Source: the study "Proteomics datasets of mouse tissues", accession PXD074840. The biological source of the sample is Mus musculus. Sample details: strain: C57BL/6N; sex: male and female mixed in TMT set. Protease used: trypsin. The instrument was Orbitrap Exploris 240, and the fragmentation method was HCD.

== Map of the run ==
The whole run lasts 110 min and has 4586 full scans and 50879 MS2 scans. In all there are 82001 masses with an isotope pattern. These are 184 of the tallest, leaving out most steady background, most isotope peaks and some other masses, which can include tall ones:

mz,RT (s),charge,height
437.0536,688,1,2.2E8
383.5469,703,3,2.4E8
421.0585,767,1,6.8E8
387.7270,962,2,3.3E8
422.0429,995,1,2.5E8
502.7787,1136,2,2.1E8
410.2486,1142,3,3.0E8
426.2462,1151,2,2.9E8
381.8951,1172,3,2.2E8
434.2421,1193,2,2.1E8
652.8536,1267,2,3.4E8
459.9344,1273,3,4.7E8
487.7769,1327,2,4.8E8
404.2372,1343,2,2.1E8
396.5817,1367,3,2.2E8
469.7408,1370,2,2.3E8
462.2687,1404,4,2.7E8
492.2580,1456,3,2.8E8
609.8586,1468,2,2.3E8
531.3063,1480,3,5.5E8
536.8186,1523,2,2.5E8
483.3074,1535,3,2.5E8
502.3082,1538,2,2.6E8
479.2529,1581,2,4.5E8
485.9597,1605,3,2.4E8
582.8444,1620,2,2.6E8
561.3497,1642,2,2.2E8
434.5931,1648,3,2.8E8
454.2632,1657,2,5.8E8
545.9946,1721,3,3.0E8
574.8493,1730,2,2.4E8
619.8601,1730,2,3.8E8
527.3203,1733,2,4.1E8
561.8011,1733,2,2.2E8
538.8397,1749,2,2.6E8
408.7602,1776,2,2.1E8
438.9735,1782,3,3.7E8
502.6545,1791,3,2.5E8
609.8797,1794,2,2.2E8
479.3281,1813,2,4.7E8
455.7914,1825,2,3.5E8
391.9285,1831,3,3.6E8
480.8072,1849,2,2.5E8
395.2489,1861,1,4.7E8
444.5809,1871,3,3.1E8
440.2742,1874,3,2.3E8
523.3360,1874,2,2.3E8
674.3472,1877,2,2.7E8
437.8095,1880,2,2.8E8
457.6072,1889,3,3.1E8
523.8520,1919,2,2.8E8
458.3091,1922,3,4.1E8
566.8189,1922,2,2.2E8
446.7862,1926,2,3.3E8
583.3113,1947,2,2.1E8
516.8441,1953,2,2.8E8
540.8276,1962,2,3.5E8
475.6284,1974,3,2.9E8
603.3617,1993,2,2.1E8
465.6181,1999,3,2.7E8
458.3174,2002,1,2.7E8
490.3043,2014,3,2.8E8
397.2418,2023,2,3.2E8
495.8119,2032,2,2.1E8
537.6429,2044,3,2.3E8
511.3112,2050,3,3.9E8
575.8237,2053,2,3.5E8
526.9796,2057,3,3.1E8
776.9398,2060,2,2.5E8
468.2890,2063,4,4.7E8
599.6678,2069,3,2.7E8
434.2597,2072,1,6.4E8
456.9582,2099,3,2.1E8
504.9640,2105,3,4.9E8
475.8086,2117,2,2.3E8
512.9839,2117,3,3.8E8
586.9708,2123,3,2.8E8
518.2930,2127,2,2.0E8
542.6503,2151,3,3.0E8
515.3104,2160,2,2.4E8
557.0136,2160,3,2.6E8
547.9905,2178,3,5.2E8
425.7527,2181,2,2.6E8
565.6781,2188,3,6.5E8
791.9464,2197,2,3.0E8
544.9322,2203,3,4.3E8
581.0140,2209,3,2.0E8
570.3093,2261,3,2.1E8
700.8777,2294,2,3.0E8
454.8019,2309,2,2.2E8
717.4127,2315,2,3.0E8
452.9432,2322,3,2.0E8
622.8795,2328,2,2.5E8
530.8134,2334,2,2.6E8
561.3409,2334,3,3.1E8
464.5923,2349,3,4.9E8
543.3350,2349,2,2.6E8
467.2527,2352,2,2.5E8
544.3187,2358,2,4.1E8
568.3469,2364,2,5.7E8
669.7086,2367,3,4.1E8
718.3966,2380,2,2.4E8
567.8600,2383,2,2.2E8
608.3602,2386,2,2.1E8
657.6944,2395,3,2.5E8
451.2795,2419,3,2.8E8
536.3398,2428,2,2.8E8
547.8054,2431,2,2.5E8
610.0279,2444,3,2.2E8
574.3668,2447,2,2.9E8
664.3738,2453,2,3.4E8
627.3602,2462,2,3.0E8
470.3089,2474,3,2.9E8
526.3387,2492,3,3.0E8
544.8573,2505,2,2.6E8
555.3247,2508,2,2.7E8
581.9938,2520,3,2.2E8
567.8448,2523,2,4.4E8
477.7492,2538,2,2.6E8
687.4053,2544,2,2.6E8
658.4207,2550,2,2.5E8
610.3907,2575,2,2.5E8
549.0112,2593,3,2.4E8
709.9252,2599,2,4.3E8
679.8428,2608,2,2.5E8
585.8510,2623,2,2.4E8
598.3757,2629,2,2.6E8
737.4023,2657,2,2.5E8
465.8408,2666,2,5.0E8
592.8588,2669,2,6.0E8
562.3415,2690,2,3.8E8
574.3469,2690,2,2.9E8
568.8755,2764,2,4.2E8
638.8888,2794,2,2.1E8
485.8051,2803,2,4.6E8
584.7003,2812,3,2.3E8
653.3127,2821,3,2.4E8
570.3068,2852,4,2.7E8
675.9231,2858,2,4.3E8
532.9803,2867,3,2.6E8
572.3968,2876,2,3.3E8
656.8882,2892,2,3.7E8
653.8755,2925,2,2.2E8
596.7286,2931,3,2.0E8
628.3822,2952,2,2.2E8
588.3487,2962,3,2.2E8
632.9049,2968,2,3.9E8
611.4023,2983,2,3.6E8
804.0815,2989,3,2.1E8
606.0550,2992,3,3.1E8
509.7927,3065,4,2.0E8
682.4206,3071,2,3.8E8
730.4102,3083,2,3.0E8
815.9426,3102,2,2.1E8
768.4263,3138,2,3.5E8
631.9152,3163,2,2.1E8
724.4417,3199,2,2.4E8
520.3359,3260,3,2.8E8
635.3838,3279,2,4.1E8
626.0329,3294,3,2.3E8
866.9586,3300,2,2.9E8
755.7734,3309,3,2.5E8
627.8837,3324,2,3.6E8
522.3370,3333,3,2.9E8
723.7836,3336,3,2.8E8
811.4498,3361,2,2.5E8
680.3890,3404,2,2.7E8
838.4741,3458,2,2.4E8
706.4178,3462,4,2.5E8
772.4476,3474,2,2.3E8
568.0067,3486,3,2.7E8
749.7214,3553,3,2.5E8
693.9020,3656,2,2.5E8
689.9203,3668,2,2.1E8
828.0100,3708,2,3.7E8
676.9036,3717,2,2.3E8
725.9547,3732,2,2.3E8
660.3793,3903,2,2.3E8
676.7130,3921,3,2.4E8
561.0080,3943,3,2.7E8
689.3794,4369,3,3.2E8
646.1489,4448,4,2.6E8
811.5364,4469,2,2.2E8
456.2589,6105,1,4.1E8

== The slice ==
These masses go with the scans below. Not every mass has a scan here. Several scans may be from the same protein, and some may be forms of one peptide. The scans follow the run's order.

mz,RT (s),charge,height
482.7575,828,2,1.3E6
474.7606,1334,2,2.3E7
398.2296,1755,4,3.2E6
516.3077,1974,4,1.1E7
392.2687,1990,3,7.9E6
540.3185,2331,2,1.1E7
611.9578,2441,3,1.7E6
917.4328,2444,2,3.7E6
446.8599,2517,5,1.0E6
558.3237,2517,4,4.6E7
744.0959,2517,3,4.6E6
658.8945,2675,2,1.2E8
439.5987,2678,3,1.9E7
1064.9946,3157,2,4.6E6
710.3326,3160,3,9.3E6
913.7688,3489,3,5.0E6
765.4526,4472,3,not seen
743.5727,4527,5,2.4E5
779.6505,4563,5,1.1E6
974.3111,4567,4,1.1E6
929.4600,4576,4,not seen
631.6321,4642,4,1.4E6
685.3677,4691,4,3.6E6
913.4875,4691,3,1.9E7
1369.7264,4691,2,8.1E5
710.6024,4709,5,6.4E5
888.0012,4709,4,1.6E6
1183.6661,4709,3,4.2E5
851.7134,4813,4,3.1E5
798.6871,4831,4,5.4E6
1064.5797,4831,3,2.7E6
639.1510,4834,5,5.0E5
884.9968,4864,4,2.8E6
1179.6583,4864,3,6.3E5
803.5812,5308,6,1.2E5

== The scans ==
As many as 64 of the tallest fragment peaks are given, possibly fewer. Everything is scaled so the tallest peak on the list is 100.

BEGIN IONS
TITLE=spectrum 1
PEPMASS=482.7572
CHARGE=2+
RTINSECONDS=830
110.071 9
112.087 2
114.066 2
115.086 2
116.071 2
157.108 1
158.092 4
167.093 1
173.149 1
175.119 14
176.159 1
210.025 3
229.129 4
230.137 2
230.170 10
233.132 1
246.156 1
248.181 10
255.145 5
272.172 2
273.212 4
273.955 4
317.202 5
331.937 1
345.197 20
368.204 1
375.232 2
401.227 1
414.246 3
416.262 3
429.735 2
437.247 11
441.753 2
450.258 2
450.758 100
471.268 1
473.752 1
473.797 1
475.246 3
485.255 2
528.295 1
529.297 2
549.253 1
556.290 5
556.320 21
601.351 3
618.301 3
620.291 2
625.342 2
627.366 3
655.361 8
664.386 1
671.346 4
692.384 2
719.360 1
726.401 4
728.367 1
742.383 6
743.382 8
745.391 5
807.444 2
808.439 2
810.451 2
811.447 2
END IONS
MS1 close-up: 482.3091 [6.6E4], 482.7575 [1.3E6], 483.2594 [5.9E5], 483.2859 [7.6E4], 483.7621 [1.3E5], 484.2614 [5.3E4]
Call: [TMT6plex]-N[Deamidated]GM[Oxidation]AVAR
ID confidence: high, 99%
From: Cystathionine gamma-lyase (Cth, Q8VCN5)
Marked peaks:
450.758 precursor-CH4SO++
556.320 y6-CH4SO
345.197 b1
175.119 y1
230.170 intact tag
655.361 b5-CH4SO
317.202 a1
556.290 b4-CH4SO
229.129 y2-NH3
158.092 y1-NH3
726.401 b6-CH4SO
416.262 y4
112.087 immonium R-NH3
620.291 b4
485.255 b3-CH4SO
246.156 y2
549.253 b3
473.752 precursor-H2O++
719.360 b5
157.108 y1-H2O

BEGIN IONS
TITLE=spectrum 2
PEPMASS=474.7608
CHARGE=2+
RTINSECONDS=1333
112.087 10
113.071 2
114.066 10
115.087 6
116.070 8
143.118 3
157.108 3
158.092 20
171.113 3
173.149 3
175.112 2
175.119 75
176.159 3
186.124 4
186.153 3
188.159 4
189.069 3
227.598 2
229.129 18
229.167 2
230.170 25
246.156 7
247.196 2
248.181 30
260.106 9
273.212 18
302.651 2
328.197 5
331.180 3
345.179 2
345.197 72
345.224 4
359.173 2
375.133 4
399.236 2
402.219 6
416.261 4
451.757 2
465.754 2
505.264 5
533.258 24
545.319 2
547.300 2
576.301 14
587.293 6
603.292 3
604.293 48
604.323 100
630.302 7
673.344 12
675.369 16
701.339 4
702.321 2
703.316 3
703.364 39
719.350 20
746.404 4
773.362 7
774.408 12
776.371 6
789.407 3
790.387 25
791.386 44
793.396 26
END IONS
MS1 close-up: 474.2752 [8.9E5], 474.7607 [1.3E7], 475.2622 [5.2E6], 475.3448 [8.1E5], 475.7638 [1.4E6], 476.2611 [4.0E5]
Against scan 1, the neutral mass is about 15.99 Da lighter. Shared peaks include scan 1's b1, y1, y2 and y4. Shifted by that mass: scan 1's b3 to 533.258, b4 to 604.293, b5 to 703.364.
Call: [TMT6plex]-N[Deamidated]GMAVAR
ID confidence: high, 99%
From: Cystathionine gamma-lyase (Cth, Q8VCN5)
Marked peaks:
604.323 y6
175.119 y1
345.197 b1
604.293 b4
703.364 b5
230.170 intact tag
533.258 b3
158.092 y1-NH3
229.129 y2-NH3
675.369 a5
576.301 a4
774.408 b6
112.087 immonium R-NH3
260.106 GMA internal
246.156 y2
402.219 b2
587.293 y6-NH3
505.264 a3
328.197 y3-NH3
416.261 y4
345.224 y3
746.404 a6
157.108 y1-H2O
143.118 AV-CO internal
189.069 GM internal
171.113 AV internal
547.300 y5
359.173 GMAV internal
465.754 precursor-H2O++
399.236 y4-NH3

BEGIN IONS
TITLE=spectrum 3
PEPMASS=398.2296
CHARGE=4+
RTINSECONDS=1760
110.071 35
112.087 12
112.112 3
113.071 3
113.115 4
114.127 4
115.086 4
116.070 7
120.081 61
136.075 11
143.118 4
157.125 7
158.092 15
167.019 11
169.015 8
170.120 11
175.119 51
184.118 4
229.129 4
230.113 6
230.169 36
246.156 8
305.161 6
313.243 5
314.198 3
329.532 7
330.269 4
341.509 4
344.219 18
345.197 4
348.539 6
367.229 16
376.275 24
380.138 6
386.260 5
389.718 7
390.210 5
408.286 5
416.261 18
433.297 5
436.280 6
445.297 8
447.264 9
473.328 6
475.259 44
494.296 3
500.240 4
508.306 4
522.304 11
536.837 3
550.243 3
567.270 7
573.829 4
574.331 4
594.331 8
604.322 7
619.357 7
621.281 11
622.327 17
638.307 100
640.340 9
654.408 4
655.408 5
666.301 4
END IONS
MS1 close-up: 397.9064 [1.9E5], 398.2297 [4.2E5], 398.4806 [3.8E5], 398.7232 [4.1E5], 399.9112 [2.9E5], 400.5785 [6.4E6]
Compared with scan 2, the neutral mass is about 641.38 Da heavier. The peaks in common include scan 2's y1, y2, y4 and y6.
Call: [TMT6plex]-HFK[TMT6plex]N[Deamidated]GMAVAR
ID confidence: high, 98%
From: Cystathionine gamma-lyase (Cth, Q8VCN5)
Marked peaks:
120.081 immonium F
175.119 y1
230.169 intact tag
110.071 immonium H
416.261 y4
367.229 b1
158.092 y1-NH3
112.087 immonium R-NH3
522.304 b5++
246.156 y2
329.532 b4+++
604.322 y6
348.539 b5+++
436.280 b3++
229.129 y2-NH3
184.118 b1++

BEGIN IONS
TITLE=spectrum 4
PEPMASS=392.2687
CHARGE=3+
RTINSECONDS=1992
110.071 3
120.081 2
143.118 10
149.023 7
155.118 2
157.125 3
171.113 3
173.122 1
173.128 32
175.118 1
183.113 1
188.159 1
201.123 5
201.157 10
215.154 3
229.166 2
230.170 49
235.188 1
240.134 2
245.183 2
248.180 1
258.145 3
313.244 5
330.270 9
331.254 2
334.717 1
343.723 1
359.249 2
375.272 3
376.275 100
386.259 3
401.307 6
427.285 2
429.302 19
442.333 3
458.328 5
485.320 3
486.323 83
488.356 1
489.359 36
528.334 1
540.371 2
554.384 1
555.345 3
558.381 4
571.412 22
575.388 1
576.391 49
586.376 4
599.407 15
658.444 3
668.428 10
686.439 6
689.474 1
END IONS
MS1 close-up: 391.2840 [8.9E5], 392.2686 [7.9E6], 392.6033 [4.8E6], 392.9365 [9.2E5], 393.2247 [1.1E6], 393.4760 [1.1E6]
Call: K[TMT6plex]AGLSLK[TMT6plex]
ID confidence: medium, 70%
Lower-ranked matches: [TMT6plex]-KAGLSLK[TMT6plex] (very low, 5%)
Positional isomers that this scan does not fully resolve.
From: 3-ketoacyl-CoA thiolase, mitochondrial (Acaa2, Q8BWT1), if the peptide is right
Marked peaks, assuming the first:
376.275 y1
486.323 b3
230.170 intact tag
576.391 y3
489.359 y2
173.128 LS-CO internal
571.412 a4
429.302 b2
599.407 b4
668.428 b5-H2O
143.118 GL-CO internal
330.270 a1
686.439 b5
401.307 a2
458.328 a3
201.123 LS internal
558.381 y3-H2O
258.145 GLS internal
658.444 a5
171.113 GL internal
215.154 b2++
359.249 y1-NH3
245.183 y2++
240.134 GLS-H2O internal
343.723 b5++
334.717 b5-H2O++
689.474 y4
183.113 LS-H2O internal

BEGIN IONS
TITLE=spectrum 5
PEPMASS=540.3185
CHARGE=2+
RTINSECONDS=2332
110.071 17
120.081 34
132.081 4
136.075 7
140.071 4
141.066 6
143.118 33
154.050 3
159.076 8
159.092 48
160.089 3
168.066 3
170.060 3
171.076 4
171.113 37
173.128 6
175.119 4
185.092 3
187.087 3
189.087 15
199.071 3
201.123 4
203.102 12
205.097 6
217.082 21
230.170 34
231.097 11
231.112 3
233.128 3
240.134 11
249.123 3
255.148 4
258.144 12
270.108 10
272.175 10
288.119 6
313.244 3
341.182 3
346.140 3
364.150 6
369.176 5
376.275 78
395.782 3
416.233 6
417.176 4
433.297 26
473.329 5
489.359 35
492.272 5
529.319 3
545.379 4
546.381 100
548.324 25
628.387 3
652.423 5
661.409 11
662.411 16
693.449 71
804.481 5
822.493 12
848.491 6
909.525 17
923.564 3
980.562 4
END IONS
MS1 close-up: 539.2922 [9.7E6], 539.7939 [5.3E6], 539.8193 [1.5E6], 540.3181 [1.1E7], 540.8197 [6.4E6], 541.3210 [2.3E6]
Call: VASEFGLK[TMT6plex]
ID confidence: high, 99%
From: Cystathionine gamma-lyase (Cth, Q8VCN5)
Marked peaks:
546.381 y3
376.275 y1
693.449 y4
171.113 b2
489.359 y2
120.081 immonium F
230.170 intact tag
143.118 a2
217.082 SE internal
909.525 y6
189.087 SE-CO internal
258.144 b3
822.493 y5
240.134 b3-H2O
270.108 ASE-H2O internal
159.076 AS internal
364.150 SEF internal
288.119 ASE internal
141.066 AS-H2O internal
205.097 FG internal
804.481 y5-H2O
369.176 b4-H2O
980.562 y7
346.140 SEF-H2O internal
199.071 SE-H2O internal

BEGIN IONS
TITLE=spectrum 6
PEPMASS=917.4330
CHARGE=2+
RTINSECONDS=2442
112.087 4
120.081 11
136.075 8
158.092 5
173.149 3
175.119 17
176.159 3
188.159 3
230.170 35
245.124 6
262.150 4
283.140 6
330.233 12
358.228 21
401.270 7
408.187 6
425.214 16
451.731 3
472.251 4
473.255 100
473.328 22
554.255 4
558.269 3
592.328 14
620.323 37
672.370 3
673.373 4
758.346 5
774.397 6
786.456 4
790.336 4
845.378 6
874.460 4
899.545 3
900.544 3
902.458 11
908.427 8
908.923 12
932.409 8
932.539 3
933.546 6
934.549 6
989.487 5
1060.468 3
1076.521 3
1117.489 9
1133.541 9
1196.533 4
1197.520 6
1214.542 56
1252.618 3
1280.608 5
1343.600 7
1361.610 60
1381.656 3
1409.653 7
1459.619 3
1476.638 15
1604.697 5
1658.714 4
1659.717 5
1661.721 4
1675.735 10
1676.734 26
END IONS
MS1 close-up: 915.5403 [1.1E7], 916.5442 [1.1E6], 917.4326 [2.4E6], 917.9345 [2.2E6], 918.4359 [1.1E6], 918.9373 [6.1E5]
Call: [TMT6plex]-QDFPGQSSGFEYSR
ID confidence: high, 99%
From: Cystathionine gamma-lyase (Cth, Q8VCN5)
Marked peaks:
473.255 b2
1361.610 y12
1214.542 y11
620.323 b3
230.170 intact tag
358.228 b1
175.119 y1
425.214 y3
1476.638 y13
592.328 a3
908.923 precursor-NH3++
330.233 a1
120.081 immonium F
902.458 b6
1117.489 y10
1133.541 b9
932.409 y8
136.075 immonium Y
908.427 precursor-H2O++
1343.600 y12-H2O
1409.653 b11
245.124 y2-NH3
845.378 y7
283.140 PGQ internal
1197.520 y11-NH3
774.397 b5
408.187 y3-NH3
758.346 y6
989.487 b7
158.092 y1-NH3
1280.608 b10
1196.533 y11-H2O
112.087 immonium R-NH3
874.460 a6
554.255 y4
262.150 y2
1076.521 b8
1459.619 y13-NH3
1252.618 a10
1060.468 y9
1381.656 a11

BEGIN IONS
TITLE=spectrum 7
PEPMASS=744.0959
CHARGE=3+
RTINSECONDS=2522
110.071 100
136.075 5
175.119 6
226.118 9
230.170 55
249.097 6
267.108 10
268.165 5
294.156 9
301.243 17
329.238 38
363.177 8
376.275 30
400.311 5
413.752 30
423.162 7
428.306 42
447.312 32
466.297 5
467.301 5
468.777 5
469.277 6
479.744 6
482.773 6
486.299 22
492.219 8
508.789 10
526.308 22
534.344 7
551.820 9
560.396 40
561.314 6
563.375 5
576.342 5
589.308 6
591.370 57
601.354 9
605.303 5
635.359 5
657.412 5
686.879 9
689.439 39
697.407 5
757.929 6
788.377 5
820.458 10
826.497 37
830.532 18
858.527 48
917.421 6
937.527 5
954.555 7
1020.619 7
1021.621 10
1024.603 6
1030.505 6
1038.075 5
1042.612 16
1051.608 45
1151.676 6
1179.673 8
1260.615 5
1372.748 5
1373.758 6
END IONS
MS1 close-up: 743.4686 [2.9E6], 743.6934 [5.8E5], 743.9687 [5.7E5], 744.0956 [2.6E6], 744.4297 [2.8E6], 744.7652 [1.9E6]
Call: [TMT6plex]-VVYPGLPSHPQHELAK[TMT6plex]
ID confidence: high, 99%
From: Cystathionine gamma-lyase (Cth, Q8VCN5)
Marked peaks:
110.071 immonium H
591.370 b3
230.170 intact tag
858.527 b6
1051.608 y7
428.306 b2
560.396 y3
689.439 y4
329.238 b1
826.497 y5
447.312 y2
376.275 y1
413.752 y5++
526.308 y7++
830.532 a6
301.243 a1
1042.612 b8
820.458 y13++
267.108 HE internal
226.118 PQ internal
686.879 y10++
1179.673 b9
363.177 HPQ internal
492.219 PQHE internal
954.555 y6
1024.603 b8-H2O
249.097 HE-H2O internal
1151.676 a9
1373.758 y10 iso1
589.308 PGLPSH internal
136.075 immonium Y
605.303 PQHEL internal
1372.748 y10
400.311 a2
468.777 y6-H2O++
563.375 a3
268.165 PGL internal
937.527 y6-NH3

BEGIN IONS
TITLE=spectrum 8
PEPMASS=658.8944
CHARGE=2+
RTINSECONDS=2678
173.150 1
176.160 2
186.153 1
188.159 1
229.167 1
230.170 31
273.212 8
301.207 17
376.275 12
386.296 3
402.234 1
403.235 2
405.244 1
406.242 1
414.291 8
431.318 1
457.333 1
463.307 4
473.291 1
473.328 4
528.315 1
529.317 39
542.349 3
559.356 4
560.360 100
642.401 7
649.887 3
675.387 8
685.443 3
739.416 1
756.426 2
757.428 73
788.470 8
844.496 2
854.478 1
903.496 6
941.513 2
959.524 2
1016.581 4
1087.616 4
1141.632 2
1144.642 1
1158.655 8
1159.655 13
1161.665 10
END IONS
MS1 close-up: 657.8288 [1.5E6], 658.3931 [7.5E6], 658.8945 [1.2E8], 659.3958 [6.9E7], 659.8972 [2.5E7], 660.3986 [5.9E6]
Call: [TMT6plex]-ALDLDPSK[TMT6plex]
ID confidence: high, 99%
From: 3-ketoacyl-CoA thiolase, mitochondrial (Acaa2, Q8BWT1)
Marked peaks:
560.360 y3
757.428 b5
529.317 b3
230.170 intact tag
301.207 b1
376.275 y1
788.470 y5
273.212 a1
675.387 y4
414.291 b2
642.401 b4
903.496 y6
463.307 y2
1016.581 y7
649.887 precursor-H2O++
386.296 a2
542.349 y3-H2O
941.513 b7
739.416 b5-H2O
854.478 b6

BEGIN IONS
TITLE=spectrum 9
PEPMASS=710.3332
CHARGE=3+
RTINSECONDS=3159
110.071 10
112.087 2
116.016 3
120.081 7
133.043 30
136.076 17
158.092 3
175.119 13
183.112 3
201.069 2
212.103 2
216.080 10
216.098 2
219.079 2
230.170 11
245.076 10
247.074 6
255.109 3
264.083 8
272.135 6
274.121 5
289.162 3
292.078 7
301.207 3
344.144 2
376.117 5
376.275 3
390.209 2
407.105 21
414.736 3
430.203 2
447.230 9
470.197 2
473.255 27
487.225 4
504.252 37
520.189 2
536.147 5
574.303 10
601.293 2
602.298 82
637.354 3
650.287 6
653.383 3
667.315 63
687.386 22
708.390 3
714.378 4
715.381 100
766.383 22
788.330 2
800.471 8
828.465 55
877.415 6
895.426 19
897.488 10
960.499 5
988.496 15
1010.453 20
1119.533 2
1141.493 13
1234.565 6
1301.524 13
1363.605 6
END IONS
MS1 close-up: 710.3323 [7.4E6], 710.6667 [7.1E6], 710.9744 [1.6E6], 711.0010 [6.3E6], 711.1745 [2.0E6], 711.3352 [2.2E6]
Call: [TMT6plex]-AGDEIIC[Carbamidomethyl]MDEVYGGTNR
ID confidence: high, 99%
From: Cystathionine gamma-lyase (Cth, Q8VCN5)
Marked peaks:
715.381 b5
602.298 b4
667.315 y6
828.465 b6
504.252 y5
133.043 immonium C(cam)
473.255 b3
687.386 a5
766.383 y7
407.105 C[Carbamidomethyl]MD internal
1010.453 y9
895.426 y8
136.076 immonium Y
988.496 b7
1141.493 y10
1301.524 y11
175.119 y1
230.170 intact tag
245.076 DE internal
574.303 a4
447.230 y4
800.471 a6
264.083 C[Carbamidomethyl]M-CO internal
292.078 C[Carbamidomethyl]M internal
1363.605 b10
1234.565 b9
877.415 y8-H2O
272.135 y2-NH3
650.287 y6-NH3
247.074 MD internal
536.147 C[Carbamidomethyl]MDE internal
960.499 a7
376.117 MDE internal
274.121 IC[Carbamidomethyl] internal
487.225 y5-NH3
301.207 b1
289.162 y2
158.092 y1-NH3
1119.533 b8
344.144 DEV internal
216.098 TN internal
112.087 immonium R-NH3
430.203 y4-NH3
520.189 IC[Carbamidomethyl]MD internal
390.209 y3
219.079 MD-CO internal

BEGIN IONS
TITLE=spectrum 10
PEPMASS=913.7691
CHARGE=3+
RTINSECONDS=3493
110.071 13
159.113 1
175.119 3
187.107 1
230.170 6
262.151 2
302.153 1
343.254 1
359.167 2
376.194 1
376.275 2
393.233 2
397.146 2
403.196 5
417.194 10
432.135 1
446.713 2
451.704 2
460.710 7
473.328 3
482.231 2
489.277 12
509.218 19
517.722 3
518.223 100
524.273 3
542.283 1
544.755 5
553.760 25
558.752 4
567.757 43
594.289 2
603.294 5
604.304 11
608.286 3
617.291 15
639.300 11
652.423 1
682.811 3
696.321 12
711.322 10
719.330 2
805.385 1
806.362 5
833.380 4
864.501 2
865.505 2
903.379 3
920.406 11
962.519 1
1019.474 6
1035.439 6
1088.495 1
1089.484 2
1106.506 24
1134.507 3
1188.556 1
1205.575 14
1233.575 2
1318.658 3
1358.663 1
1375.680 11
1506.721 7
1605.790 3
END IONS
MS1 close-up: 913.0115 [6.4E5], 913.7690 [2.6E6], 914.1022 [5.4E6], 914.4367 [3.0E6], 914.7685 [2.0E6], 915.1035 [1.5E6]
Call: [TMT6plex]-YMN[Deamidated]GHSDVVMGLVSVNSDDLNSR
ID confidence: high, 99%
From: Cystathionine gamma-lyase (Cth, Q8VCN5)
Marked peaks:
518.223 b7++
567.757 b8++
553.760 y10++
1106.506 y10
509.218 b7-H2O++
617.291 b9++
1205.575 y11
110.071 immonium H
489.277 y4
696.321 b4
920.406 b6
1375.680 y13
604.304 y5
639.300 b3
417.194 b5++
711.322 b11++
460.710 b6++
1506.721 y14
1019.474 y9
1035.439 b7
230.170 intact tag
544.755 y10-H2O++
603.294 y11++
806.362 y7
558.752 b8-H2O++
833.380 b5
175.119 y1
524.273 b2
1134.507 b8
903.379 b6-NH3
608.286 b9-H2O++
1318.658 y12
682.811 b10++
1605.790 y15
594.289 y11-H2O++
393.233 b1
397.146 N[Deamidated]GHS internal
719.330 y6
1233.575 b9
262.151 y2
451.704 b6-H2O++
1089.484 y10-NH3
359.167 y3-NH3
1188.556 y11-NH3
187.107 VS internal
302.153 MGL internal
1088.495 y10-H2O
159.113 VS-CO internal
376.194 y3
432.135 NSDD internal
1358.663 y13-NH3
805.385 a5

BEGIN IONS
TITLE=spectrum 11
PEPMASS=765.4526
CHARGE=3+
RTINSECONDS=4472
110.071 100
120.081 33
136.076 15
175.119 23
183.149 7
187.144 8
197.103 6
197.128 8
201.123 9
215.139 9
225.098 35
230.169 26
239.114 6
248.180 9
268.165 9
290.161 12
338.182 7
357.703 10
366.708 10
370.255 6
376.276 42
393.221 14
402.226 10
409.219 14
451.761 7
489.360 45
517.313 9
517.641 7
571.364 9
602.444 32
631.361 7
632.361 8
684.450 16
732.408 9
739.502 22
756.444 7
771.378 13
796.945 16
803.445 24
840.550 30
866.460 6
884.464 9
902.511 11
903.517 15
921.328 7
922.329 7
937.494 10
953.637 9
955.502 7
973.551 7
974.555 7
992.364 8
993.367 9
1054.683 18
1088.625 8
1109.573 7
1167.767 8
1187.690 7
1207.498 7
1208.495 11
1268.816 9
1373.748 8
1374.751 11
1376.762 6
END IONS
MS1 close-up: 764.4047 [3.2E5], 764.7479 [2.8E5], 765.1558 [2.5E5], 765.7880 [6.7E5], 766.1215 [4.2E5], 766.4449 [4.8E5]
Call: HSLAFASGLAATITITHLLK[TMT6plex]
ID confidence: high, 99%
From: Cystathionine gamma-lyase (Cth, Q8VCN5)
Marked peaks:
110.071 immonium H
489.360 y2
376.276 y1
225.098 b2
120.081 immonium F
602.444 y3
840.550 y5
230.169 intact tag
739.502 y4
1054.683 y7
409.219 b4
771.378 b8
937.494 b10-H2O
953.637 y6
884.464 b9
215.139 TI internal
1268.816 y9
201.123 SL internal
187.144 TI-CO internal
1167.767 y8
197.128 TI-H2O internal
955.502 b10
1109.573 b12-H2O
338.182 b3
866.460 b9-H2O
197.103 a2
239.114 TH internal
370.255 y4++

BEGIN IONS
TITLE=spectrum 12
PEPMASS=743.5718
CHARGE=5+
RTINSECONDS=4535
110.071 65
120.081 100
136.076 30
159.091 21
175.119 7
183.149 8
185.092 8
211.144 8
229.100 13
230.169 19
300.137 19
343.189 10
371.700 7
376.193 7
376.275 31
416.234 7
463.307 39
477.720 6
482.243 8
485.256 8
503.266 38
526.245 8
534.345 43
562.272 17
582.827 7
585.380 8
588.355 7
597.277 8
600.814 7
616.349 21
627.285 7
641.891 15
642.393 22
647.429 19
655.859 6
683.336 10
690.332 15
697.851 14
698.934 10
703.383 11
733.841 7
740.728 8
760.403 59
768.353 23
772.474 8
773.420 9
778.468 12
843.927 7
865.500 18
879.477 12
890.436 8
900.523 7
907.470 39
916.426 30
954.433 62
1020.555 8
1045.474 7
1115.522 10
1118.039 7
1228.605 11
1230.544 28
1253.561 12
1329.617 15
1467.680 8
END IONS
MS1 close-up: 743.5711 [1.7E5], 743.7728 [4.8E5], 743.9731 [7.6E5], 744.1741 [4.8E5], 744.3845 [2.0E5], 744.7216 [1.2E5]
Call: [TMT6plex]-DASLSGFLPSFQHFATQAIHVGQEPEQWNSR
ID confidence: high, 99%
From: Cystathionine gamma-lyase (Cth, Q8VCN5)
Marked peaks:
120.081 immonium F
110.071 immonium H
760.403 b6
907.470 b7
503.266 b3
916.426 y7
1230.544 y10
159.091 immonium W
616.349 b4
230.169 intact tag
562.272 y4
690.332 y5
1329.617 y11
879.477 a7
703.383 b5
485.256 b3-H2O
183.149 LP-CO internal
211.144 LP internal
1020.555 b8
185.092 PS internal
597.277 PSFQH internal
733.841 y12++
175.119 y1
416.234 b2
588.355 a4
1118.039 y19++
1045.474 y8
376.193 y3
Another precursor seems to contribute: [TMT6plex]-YC[Carbamidomethyl]NTWPMAISMLASK[TMT6plex] (3+), giving y1 376.275, y2 463.307, y3 534.345, y4 647.429, b4 768.353, y5 778.468, y6 865.500, b5 954.433, b8 1253.561

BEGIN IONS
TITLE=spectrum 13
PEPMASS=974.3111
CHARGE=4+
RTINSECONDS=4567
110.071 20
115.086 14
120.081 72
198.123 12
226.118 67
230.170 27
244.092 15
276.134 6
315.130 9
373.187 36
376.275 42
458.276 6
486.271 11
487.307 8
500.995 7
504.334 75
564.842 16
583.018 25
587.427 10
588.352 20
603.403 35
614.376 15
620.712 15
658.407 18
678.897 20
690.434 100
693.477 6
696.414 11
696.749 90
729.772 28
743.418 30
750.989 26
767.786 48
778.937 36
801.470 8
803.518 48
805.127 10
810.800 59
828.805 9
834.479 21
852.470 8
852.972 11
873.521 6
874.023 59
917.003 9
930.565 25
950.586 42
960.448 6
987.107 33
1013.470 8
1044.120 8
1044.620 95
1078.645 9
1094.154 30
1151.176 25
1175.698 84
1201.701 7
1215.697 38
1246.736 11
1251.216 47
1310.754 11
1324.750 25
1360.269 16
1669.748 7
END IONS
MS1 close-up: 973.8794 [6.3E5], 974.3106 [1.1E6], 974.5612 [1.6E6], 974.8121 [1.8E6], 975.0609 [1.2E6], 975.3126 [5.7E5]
Call: [TMT6plex]-K[TMT6plex]AGLSLK[TMT6plex]DMDLIDVNEAFAPQFLSVQK[TMT6plex]
ID confidence: high, 99%
From: 3-ketoacyl-CoA thiolase, mitochondrial (Acaa2, Q8BWT1)
Marked peaks:
690.434 y4
1044.620 b13++
696.749 b13+++
1175.698 y8
504.334 y2
120.081 immonium F
226.118 PQ internal
874.023 b10++
810.800 b16+++
803.518 y5
767.786 b15+++
1251.216 b17++
376.275 y1
950.586 y6
1215.697 b16++
373.187 PQF internal
603.403 y3
987.107 b12++
1094.154 b14++
729.772 b14+++
230.170 intact tag
750.989 b8++
1151.176 b15++
930.565 b11++
583.018 b10+++
1324.750 b18++
834.479 b17+++
588.352 y8++
658.407 b12+++
1360.269 b19++
244.092 NE internal
620.712 b11+++
198.123 PQ-CO internal
486.271 PQFL internal
1246.736 y9
587.427 b1
315.130 NEA internal
1078.645 y7
487.307 y2-NH3
500.995 b8+++
276.134 QF internal
693.477 b7++

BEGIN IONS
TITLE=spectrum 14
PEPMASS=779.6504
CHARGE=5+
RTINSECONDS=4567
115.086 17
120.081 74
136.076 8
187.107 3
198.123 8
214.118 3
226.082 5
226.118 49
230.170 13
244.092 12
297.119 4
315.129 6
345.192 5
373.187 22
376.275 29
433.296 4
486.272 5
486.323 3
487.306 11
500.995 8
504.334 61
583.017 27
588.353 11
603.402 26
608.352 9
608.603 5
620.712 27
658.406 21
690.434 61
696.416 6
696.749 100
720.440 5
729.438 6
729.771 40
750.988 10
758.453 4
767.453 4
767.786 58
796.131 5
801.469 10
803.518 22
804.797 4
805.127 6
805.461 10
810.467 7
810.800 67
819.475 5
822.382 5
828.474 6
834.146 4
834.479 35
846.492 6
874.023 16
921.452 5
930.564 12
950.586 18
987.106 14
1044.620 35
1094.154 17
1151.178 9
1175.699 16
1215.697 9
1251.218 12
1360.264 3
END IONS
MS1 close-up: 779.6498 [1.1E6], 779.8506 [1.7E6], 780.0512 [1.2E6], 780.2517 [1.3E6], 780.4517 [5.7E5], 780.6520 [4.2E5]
Same neutral mass as scan 13, in a different charge state and at about the same time. Recurring here: scan 13's y1, y2, y3, y4, y5, y6, y8 and y8++.
Call: [TMT6plex]-K[TMT6plex]AGLSLK[TMT6plex]DMDLIDVNEAFAPQFLSVQK[TMT6plex]
ID confidence: high, 99%
From: 3-ketoacyl-CoA thiolase, mitochondrial (Acaa2, Q8BWT1)
Marked peaks:
696.749 b13+++
120.081 immonium F
810.800 b16+++
690.434 y4
504.334 y2
767.786 b15+++
226.118 PQ internal
729.771 b14+++
834.479 b17+++
1044.620 b13++
376.275 y1
583.017 b10+++
620.712 b11+++
603.402 y3
373.187 PQF internal
803.518 y5
658.406 b12+++
950.586 y6
1094.154 b14++
1175.699 y8
874.023 b10++
987.106 b12++
230.170 intact tag
1251.218 b17++
930.564 b11++
244.092 NE internal
588.353 y8++
487.306 y2-NH3
750.988 b8++
1151.178 b15++
1215.697 b16++
500.995 b8+++
198.123 PQ-CO internal
315.129 NEA internal
486.272 PQFL internal
226.082 NE-H2O internal
297.119 NEA-H2O internal
214.118 VN internal
486.323 y2-H2O
1360.264 b19++
187.107 SV internal

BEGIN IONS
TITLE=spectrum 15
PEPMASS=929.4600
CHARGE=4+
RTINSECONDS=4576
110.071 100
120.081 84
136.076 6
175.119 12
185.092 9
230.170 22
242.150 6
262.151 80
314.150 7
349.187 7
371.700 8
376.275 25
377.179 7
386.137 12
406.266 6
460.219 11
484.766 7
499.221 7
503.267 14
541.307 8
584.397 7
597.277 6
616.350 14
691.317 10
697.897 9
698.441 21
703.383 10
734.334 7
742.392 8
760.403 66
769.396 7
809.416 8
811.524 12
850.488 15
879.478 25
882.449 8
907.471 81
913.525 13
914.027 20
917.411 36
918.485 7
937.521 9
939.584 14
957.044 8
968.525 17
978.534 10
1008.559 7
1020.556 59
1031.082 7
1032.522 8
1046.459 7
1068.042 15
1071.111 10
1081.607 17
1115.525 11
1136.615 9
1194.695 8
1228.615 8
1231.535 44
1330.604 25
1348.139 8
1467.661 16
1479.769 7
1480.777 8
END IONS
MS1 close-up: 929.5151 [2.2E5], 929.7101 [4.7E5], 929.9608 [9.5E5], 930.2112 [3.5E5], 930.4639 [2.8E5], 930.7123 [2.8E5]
Against scan 12, the neutral mass is about 0.99 Da heavier. Recurring here: scan 12's b3, b4, b5, b6, b7, b8 and y1. Moved by the same mass: scan 12's y3 to 377.179, y5 to 691.317, y7 to 917.411, y8 to 1046.459, y10 to 1231.535.
Call: [TMT6plex]-DASLSGFLPSFQHFATQAIHVGQEPEQWN[Deamidated]SR
ID confidence: high, 99%
From: Cystathionine gamma-lyase (Cth, Q8VCN5)
Marked peaks:
110.071 immonium H
120.081 immonium F
907.471 b7
262.151 y2
760.403 b6
1020.556 b8
1231.535 y10
917.411 y7
879.478 a7
1330.604 y11
230.170 intact tag
1467.661 y12
1068.042 b18++
503.267 b3
616.350 b4
175.119 y1
460.219 PSFQ internal
703.383 b5
691.317 y5
185.092 PS internal
742.392 b6-H2O
1348.139 y23++
1032.522 b17++
882.449 b14++
1480.777 b12 iso1
1046.459 y8
377.179 y3
734.334 y12++
1479.769 b12
597.277 PSFQH internal

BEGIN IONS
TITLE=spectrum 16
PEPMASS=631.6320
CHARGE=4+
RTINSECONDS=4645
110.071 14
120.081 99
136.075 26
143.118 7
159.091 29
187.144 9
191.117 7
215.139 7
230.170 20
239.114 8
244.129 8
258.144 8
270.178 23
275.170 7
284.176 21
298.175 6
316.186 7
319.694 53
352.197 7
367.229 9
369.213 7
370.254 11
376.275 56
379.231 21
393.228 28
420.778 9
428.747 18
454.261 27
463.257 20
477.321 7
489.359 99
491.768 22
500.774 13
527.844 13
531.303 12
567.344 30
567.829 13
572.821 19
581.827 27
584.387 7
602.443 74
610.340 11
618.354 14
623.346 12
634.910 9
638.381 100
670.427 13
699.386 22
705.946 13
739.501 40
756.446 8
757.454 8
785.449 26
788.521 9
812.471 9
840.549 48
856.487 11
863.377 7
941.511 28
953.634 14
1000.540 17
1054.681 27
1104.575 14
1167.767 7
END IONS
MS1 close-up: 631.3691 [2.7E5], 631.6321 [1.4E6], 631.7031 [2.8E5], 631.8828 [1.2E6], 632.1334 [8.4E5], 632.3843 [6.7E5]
Relative to scan 11, the neutral mass is about 229.16 Da heavier. Recurring here: that scan's y2, y3, y4, y4++, y5, y6, y7 and y8. Shifted by that mass: scan 11's b2 to 454.261, b3 to 567.344, b4 to 638.381, b8 to 1000.540.
Call: [TMT6plex]-HSLAFASGLAATITITHLLK[TMT6plex]
ID confidence: high, 99%
From: Cystathionine gamma-lyase (Cth, Q8VCN5)
Marked peaks:
638.381 b4
489.359 y2
120.081 immonium F
602.443 y3
376.275 y1
319.694 b4++
840.549 y5
739.501 y4
567.344 b3
393.228 b5++
454.261 b2
1054.681 y7
785.449 b5
491.768 b8-H2O++
284.176 b3++
230.170 intact tag
463.257 b7-H2O++
428.747 b6++
1000.540 b8
953.634 y6
110.071 immonium H
705.946 y11++
500.774 b8++
670.427 y10++
527.844 y7++
370.254 y4++
856.487 b6
187.144 TI-CO internal
420.778 y5++
367.229 b1
634.910 y9++
757.454 a5
244.129 AAT internal
239.114 TH internal
258.144 SGL internal
275.170 b3-H2O++
215.139 TI internal
1167.767 y8
584.387 y8++
316.186 TIT internal
477.321 y6++
352.197 ITH internal
298.175 TIT-H2O internal

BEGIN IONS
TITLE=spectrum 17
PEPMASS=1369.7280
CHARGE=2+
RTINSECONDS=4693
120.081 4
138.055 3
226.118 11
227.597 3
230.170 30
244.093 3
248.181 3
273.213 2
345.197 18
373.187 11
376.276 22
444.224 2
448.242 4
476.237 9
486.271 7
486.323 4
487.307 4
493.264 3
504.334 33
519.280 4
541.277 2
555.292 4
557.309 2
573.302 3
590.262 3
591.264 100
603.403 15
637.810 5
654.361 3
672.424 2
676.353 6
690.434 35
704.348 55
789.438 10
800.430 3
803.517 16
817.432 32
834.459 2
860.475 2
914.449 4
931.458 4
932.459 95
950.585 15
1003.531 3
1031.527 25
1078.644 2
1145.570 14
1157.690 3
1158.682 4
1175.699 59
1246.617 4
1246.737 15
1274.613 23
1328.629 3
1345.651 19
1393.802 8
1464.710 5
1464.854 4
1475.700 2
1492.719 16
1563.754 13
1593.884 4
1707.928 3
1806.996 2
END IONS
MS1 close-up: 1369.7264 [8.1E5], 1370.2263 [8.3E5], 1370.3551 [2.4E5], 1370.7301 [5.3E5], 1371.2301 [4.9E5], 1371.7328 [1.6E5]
Relative to scan 13, the neutral mass is about 1155.77 Da lighter. The peaks in common include that scan's y2, y3, y4, y5, y6, y7, y8 and y9.
Call: [TMT6plex]-DMDLIDVNEAFAPQFLSVQK[TMT6plex]
ID confidence: high, 99%
From: 3-ketoacyl-CoA thiolase, mitochondrial (Acaa2, Q8BWT1)
Marked peaks:
591.264 b3
932.459 b6
1175.699 y8
704.348 b4
690.434 y4
504.334 y2
817.432 b5
230.170 intact tag
1031.527 b7
1274.613 b9
376.276 y1
1345.651 b10
345.197 b1
1492.719 b11
803.517 y5
1246.737 y9
603.403 y3
950.585 y6
1145.570 b8
1563.754 b12
373.187 PQF internal
226.118 PQ internal
789.438 a5
476.237 b2
1393.802 y10
486.271 PQFL internal
676.353 a4
1246.617 a9
487.307 y2-NH3
1158.682 y8-NH3
914.449 b6-H2O
1593.884 y12
120.081 immonium F
448.242 a2
486.323 y2-H2O
573.302 PQFLS internal
244.093 NE internal
1328.629 b10-NH3
1157.690 y8-H2O
1707.928 y13
1003.531 a7
1078.644 y7
444.224 FAPQ internal
1806.996 y14
672.424 y4-H2O
1475.700 b11-NH3

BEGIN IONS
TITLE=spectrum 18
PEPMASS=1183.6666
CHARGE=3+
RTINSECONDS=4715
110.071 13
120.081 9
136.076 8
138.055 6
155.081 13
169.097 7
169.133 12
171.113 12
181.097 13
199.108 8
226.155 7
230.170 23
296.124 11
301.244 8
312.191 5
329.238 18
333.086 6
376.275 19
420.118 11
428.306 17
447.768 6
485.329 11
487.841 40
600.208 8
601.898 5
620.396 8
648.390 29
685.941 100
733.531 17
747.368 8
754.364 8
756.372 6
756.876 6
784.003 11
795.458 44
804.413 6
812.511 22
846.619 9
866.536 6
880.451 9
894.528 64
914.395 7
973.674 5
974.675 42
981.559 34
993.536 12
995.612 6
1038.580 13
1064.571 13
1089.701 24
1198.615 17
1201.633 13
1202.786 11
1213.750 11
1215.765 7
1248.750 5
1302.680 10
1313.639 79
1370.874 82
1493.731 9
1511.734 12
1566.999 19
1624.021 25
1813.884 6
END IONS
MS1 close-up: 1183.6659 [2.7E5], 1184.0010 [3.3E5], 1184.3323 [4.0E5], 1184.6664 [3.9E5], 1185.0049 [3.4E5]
Call: [TMT6plex]-VVGYFVSGC[Carbamidomethyl]DPTIMGIGPVPAIN[Deamidated]GALK[TMT6plex]K[TMT6plex]
ID confidence: high, 99%
From: 3-ketoacyl-CoA thiolase, mitochondrial (Acaa2, Q8BWT1)
Marked peaks:
685.941 y9++
1370.874 y9
1313.639 b10
894.528 b6
795.458 b5
974.675 y5
487.841 y5++
981.559 b7
648.390 b4
1624.021 y12
1089.701 y6
230.170 intact tag
812.511 y12++
376.275 y1
1566.999 y11
329.238 b1
733.531 y2
428.306 b2
1198.615 b9
1038.580 b8
155.081 GP internal
181.097 PT-H2O internal
171.113 GI internal
1511.734 b12
420.118 SGC[Carbamidomethyl]D internal
485.329 b3
784.003 y11++
1202.786 y7
120.081 immonium F
846.619 y3
1493.731 b12-H2O
620.396 a4
136.076 immonium Y
199.108 PT internal
301.244 a1
169.097 PA internal
866.536 a6
333.086 GC[Carbamidomethyl]D internal
312.191 PTI internal
601.898 y7++

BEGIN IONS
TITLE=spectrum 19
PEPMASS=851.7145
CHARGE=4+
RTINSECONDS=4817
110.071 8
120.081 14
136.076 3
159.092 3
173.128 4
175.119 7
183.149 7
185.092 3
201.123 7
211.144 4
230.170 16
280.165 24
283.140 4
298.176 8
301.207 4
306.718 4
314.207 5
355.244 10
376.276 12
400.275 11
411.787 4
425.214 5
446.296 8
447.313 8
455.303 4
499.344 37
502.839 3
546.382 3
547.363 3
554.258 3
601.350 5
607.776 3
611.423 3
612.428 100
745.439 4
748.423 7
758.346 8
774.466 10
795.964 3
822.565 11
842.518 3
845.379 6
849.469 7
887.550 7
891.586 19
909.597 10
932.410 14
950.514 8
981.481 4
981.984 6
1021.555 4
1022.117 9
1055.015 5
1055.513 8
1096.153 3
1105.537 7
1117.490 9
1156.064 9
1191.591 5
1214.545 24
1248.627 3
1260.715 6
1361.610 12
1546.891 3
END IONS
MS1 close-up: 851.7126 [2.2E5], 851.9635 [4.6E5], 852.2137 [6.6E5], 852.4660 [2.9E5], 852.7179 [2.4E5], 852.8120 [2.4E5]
Against scan 6, this peptide measures about 1569.98 Da heavier. The peaks in common include scan 6's y3, y4, y6, y7, y8, y10, y11 and y12.
Call: [TMT6plex]-AVVLPISLATTFK[TMT6plex]QDFPGQSSGFEYSR
ID confidence: high, 99%
From: Cystathionine gamma-lyase (Cth, Q8VCN5)
Marked peaks:
612.428 b4
499.344 b3
1214.545 y11
280.165 PIS-H2O internal
891.586 b7-H2O
230.170 intact tag
120.081 immonium F
932.410 y8
1361.610 y12
400.275 b2
822.565 b6
909.597 b7
1156.064 y18++
1117.490 y10
1022.117 b15++
298.176 PIS internal
1055.513 y16++ iso1
758.346 y6
183.149 LP-CO internal
748.423 FK[TMT6plex]QD internal
175.119 y1
201.123 IS internal
1105.537 y17++
845.379 y7
981.984 y15++ iso1
1191.591 y19++
1055.015 y16++
314.207 ISL internal
601.350 K[TMT6plex]QD internal
425.214 y3
301.207 b1
283.140 PGQ internal
981.481 y15++
173.128 IS-CO internal
211.144 LP internal
136.076 immonium Y
554.258 y4
607.776 y11++

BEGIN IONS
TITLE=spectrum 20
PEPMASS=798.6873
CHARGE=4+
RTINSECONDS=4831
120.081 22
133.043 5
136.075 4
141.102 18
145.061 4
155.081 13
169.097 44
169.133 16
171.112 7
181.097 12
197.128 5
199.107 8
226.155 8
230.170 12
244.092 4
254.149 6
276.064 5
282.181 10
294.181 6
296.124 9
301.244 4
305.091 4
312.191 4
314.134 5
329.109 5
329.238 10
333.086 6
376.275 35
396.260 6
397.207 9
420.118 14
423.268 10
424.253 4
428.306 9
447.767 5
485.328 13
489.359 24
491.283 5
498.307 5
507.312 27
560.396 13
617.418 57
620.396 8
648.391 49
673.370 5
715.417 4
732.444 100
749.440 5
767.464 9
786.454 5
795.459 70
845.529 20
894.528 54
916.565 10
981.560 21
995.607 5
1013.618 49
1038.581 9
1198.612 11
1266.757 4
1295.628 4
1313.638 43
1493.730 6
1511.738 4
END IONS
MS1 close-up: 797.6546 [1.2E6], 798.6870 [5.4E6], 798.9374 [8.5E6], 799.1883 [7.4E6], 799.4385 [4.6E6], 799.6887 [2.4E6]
Against scan 18, the neutral mass is about 357.26 Da lighter. Shared peaks include that scan's b5, b6, b7, b8, b9, b10, b12 and y1. Moved by the same mass, divided by the ion's charge: scan 18's y3 to 489.359 (y2 here), y5 to 617.418 (y4 here), y6 to 732.444 (y5 here), y7 to 845.529 (y6 here), y7++ to 423.268 (y6++ here).
Call: [TMT6plex]-VVGYFVSGC[Carbamidomethyl]DPTIMGIGPVPAIN[Deamidated]GALK[TMT6plex]
ID confidence: high, 99%
From: 3-ketoacyl-CoA thiolase, mitochondrial (Acaa2, Q8BWT1)
Marked peaks:
732.444 y5
795.459 b5
617.418 y4
894.528 b6
648.391 b4
1013.618 y8
169.097 PA internal
1313.638 b10
376.275 y1
507.312 y8++
489.359 y2
120.081 immonium F
981.560 b7
845.529 y6
141.102 PA-CO internal
169.133 PV-CO internal
420.118 SGC[Carbamidomethyl]D internal
560.396 y3
155.081 GP internal
485.328 b3
181.097 PT-H2O internal
230.170 intact tag
1198.612 b9
282.181 PAI internal
329.238 b1
423.268 y6++
916.565 y7
428.306 b2
1038.581 b8
767.464 a5
296.124 DPT-H2O internal
397.207 PAIN[Deamidated] internal
199.107 PT internal
620.396 a4
171.112 GI internal
254.149 GPV internal
333.086 GC[Carbamidomethyl]D internal
294.181 PVP internal
1493.730 b12-H2O
133.043 immonium C(cam)
276.064 C[Carbamidomethyl]D internal
314.134 DPT internal
197.128 PV internal
1511.738 b12
1266.757 y11
1295.628 b10-H2O
301.244 a1
145.061 SG internal
715.417 y5-NH3
136.075 immonium Y
312.191 PTI internal
305.091 SGC[Carbamidomethyl] internal
244.092 N[Deamidated]GA internal

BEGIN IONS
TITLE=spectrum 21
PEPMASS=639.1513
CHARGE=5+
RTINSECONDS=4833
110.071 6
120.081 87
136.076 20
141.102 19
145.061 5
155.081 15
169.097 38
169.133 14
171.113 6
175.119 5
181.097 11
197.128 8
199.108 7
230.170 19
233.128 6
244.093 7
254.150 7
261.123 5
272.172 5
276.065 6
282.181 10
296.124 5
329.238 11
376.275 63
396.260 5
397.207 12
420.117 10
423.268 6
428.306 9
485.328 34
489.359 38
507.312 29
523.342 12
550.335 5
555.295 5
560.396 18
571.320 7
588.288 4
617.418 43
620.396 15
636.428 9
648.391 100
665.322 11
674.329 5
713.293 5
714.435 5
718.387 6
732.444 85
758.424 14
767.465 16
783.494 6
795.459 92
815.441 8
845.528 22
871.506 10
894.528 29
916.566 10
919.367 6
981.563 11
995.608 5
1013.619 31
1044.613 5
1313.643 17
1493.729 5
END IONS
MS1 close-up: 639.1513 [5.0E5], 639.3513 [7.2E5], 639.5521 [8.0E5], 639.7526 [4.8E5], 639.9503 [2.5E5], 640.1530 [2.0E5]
Same neutral mass as scan 20, in a different charge state and at about the same time. Recurring here: scan 20's y3, y4, y5, y6, y6++, y7, y8 and y8++.
Call: [TMT6plex]-VVGYFVSGC[Carbamidomethyl]DPTIMGIGPVPAIN[Deamidated]GALK[TMT6plex]
ID confidence: high, 99%
From: 3-ketoacyl-CoA thiolase, mitochondrial (Acaa2, Q8BWT1)
Marked peaks:
648.391 b4
795.459 b5
120.081 immonium F
732.444 y5
376.275 y1
617.418 y4
169.097 PA internal
489.359 y2
485.328 b3
1013.619 y8
507.312 y8++
894.528 b6
845.528 y6
136.076 immonium Y
141.102 PA-CO internal
230.170 intact tag
560.396 y3
1313.643 b10
767.465 a5
620.396 a4
155.081 GP internal
169.133 PV-CO internal
397.207 PAIN[Deamidated] internal
329.238 b1
981.563 b7
181.097 PT-H2O internal
282.181 PAI internal
420.117 SGC[Carbamidomethyl]D internal
916.566 y7
428.306 b2
197.128 PV internal
254.150 GPV internal
244.093 N[Deamidated]GA internal
199.108 PT internal
423.268 y6++
171.113 GI internal
276.065 C[Carbamidomethyl]D internal
1493.729 b12-H2O
145.061 SG internal

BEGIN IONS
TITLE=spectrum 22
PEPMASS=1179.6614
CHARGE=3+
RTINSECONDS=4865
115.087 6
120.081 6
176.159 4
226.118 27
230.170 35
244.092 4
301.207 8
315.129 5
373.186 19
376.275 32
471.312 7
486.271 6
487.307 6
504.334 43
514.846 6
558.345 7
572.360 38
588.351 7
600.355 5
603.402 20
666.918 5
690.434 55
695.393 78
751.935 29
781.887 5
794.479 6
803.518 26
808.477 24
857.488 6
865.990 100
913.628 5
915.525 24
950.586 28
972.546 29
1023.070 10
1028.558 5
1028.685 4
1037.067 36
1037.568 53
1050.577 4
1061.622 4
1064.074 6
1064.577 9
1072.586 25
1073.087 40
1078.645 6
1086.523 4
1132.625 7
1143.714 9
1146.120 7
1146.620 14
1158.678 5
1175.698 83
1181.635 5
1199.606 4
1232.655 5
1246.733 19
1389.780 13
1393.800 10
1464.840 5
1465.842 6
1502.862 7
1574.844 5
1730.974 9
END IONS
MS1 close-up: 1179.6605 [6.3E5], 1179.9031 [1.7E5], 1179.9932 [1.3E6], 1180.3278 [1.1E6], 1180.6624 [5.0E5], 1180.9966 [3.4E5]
Against scan 13, this peptide measures about 357.25 Da lighter. Recurring here: that scan's y3, y4, y5, y6, y7, y8, y8++ and y9. Moved by the same mass, divided by the ion's charge: scan 13's b7++ to 514.846 (b6++ here), b8++ to 572.360 (b7++ here), b10++ to 695.393 (b9++ here), b11++ to 751.935 (b10++ here), b12++ to 808.477 (b11++ here).
Call: [TMT6plex]-AGLSLK[TMT6plex]DMDLIDVNEAFAPQFLSVQK[TMT6plex]
ID confidence: high, 99%
From: 3-ketoacyl-CoA thiolase, mitochondrial (Acaa2, Q8BWT1)
Marked peaks:
865.990 b12++
1175.698 y8
695.393 b9++
690.434 y4
1037.568 b15++ iso1
504.334 y2
1073.087 b16++ iso1
572.360 b7++
1037.067 b15++
230.170 intact tag
376.275 y1
751.935 b10++
972.546 b14++
950.586 y6
226.118 PQ internal
803.518 y5
1072.586 b16++
808.477 b11++
915.525 b13++
603.402 y3
373.186 PQF internal
1246.733 y9
1146.620 b17++ iso1
1389.780 b9
1393.800 y10
1143.714 b7
1730.974 b12
1064.577 b16-NH3++ iso1
301.207 b1
558.345 b4
471.312 b3
588.351 y8++
1146.120 b17++
1502.862 b10
486.271 PQFL internal
1078.645 y7
514.846 b6++
120.081 immonium F
1465.842 y11 iso1
487.307 y2-NH3
1064.074 b16-NH3++
1158.678 y8-NH3
1181.635 b18++
1028.558 b15-NH3++
315.129 NEA internal
1464.840 y11
1061.622 y7-NH3
1028.685 b6
244.092 NE internal

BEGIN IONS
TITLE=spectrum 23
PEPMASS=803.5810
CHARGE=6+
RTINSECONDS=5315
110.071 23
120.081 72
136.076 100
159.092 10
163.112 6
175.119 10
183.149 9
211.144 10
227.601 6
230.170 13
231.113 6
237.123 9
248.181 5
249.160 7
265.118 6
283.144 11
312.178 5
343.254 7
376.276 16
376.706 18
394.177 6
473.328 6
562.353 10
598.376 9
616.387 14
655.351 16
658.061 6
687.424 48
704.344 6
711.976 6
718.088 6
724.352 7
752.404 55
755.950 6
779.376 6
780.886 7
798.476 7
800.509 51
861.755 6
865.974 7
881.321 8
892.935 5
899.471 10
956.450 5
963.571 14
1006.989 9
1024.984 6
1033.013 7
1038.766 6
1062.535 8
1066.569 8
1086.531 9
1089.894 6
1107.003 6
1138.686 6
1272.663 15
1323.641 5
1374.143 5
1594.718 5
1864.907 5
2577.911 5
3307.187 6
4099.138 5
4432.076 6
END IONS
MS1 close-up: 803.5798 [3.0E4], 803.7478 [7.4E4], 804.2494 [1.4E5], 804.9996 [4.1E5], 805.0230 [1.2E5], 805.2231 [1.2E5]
Call: [TMT6plex]-LATTALYFTYSALEEEMDRNK[TMT6plex]DHPAFAPLYFPTELHR
ID confidence: fairly high, 90%
From: Heme oxygenase 2 (Hmox2, O70252)
Marked peaks:
136.076 immonium Y
120.081 immonium F
752.404 y6
800.509 b6
687.424 b5
110.071 immonium H
376.706 y6++
655.351 y5
1272.663 y10
616.387 b4
963.571 b7
230.170 intact tag
175.119 y1
211.144 PL internal
899.471 y7
183.149 PL-CO internal
237.123 TY-CO internal
598.376 b4-H2O
1062.535 y8
343.254 b1
265.118 TY internal
312.178 y2

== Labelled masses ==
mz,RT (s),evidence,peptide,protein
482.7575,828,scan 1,[TMT6plex]-N[Deamidated]GM[Oxidation]AVAR,Cth
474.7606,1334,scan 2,[TMT6plex]-N[Deamidated]GMAVAR,Cth
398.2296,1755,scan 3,[TMT6plex]-HFK[TMT6plex]N[Deamidated]GMAVAR,Cth
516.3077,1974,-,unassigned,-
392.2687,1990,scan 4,K[TMT6plex]AGLSLK[TMT6plex] (uncertain),"Acaa2, if the peptide is right"
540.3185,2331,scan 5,VASEFGLK[TMT6plex],Cth
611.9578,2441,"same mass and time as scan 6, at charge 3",[TMT6plex]-QDFPGQSSGFEYSR,Cth
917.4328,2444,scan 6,[TMT6plex]-QDFPGQSSGFEYSR,Cth
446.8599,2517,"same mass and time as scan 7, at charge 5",[TMT6plex]-VVYPGLPSHPQHELAK[TMT6plex],Cth
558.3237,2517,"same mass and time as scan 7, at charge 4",[TMT6plex]-VVYPGLPSHPQHELAK[TMT6plex],Cth
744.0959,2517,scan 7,[TMT6plex]-VVYPGLPSHPQHELAK[TMT6plex],Cth
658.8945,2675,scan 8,[TMT6plex]-ALDLDPSK[TMT6plex],Acaa2
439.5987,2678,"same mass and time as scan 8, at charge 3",[TMT6plex]-ALDLDPSK[TMT6plex],Acaa2
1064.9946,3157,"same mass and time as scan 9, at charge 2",[TMT6plex]-AGDEIIC[Carbamidomethyl]MDEVYGGTNR,Cth
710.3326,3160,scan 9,[TMT6plex]-AGDEIIC[Carbamidomethyl]MDEVYGGTNR,Cth
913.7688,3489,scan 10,[TMT6plex]-YMN[Deamidated]GHSDVVMGLVSVNSDDLNSR,Cth
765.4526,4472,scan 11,HSLAFASGLAATITITHLLK[TMT6plex],Cth
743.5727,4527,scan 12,[TMT6plex]-DASLSGFLPSFQHFATQAIHVGQEPEQWNSR,Cth
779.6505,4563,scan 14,[TMT6plex]-K[TMT6plex]AGLSLK[TMT6plex]DMDLIDVNEAFAPQFLSVQK[TMT6plex],Acaa2
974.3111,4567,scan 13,[TMT6plex]-K[TMT6plex]AGLSLK[TMT6plex]DMDLIDVNEAFAPQFLSVQK[TMT6plex],Acaa2
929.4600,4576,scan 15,[TMT6plex]-DASLSGFLPSFQHFATQAIHVGQEPEQWN[Deamidated]SR,Cth
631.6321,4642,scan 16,[TMT6plex]-HSLAFASGLAATITITHLLK[TMT6plex],Cth
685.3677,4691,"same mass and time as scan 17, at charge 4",[TMT6plex]-DMDLIDVNEAFAPQFLSVQK[TMT6plex],Acaa2
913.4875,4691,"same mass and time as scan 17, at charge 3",[TMT6plex]-DMDLIDVNEAFAPQFLSVQK[TMT6plex],Acaa2
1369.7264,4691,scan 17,[TMT6plex]-DMDLIDVNEAFAPQFLSVQK[TMT6plex],Acaa2
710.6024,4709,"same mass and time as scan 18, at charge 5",[TMT6plex]-VVGYFVSGC[Carbamidomethyl]DPTIMGIGPVPAIN[Deamidated]GALK[TMT6plex]K[TMT6plex],Acaa2
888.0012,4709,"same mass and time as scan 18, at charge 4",[TMT6plex]-VVGYFVSGC[Carbamidomethyl]DPTIMGIGPVPAIN[Deamidated]GALK[TMT6plex]K[TMT6plex],Acaa2
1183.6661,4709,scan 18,[TMT6plex]-VVGYFVSGC[Carbamidomethyl]DPTIMGIGPVPAIN[Deamidated]GALK[TMT6plex]K[TMT6plex],Acaa2
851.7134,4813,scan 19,[TMT6plex]-AVVLPISLATTFK[TMT6plex]QDFPGQSSGFEYSR,Cth
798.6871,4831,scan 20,[TMT6plex]-VVGYFVSGC[Carbamidomethyl]DPTIMGIGPVPAIN[Deamidated]GALK[TMT6plex],Acaa2
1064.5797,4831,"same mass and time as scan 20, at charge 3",[TMT6plex]-VVGYFVSGC[Carbamidomethyl]DPTIMGIGPVPAIN[Deamidated]GALK[TMT6plex],Acaa2
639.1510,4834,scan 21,[TMT6plex]-VVGYFVSGC[Carbamidomethyl]DPTIMGIGPVPAIN[Deamidated]GALK[TMT6plex],Acaa2
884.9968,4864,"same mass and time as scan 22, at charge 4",[TMT6plex]-AGLSLK[TMT6plex]DMDLIDVNEAFAPQFLSVQK[TMT6plex],Acaa2
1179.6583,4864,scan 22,[TMT6plex]-AGLSLK[TMT6plex]DMDLIDVNEAFAPQFLSVQK[TMT6plex],Acaa2
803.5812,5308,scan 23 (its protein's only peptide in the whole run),[TMT6plex]-LATTALYFTYSALEEEMDRNK[TMT6plex]DHPAFAPLYFPTELHR,Hmox2 (rests on one peptide)

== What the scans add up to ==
- Scans 1, 2, 3, 5, 6, 7, 9, 10, 11, 12, 15, 16 and 19: 10 peptides of Cystathionine gamma-lyase (Cth, Q8VCN5). These scans cover residues 4-61, 82-118, 123-130, 212-234, 268-277 and 288-303 of its 398 residues.
- Scans 8, 13, 14, 17, 18, 20, 21 and 22: 6 peptides of 3-ketoacyl-CoA thiolase, mitochondrial (Acaa2, Q8BWT1). These scans cover residues 279-340 of its 397 residues. Scan 4 may belong here too.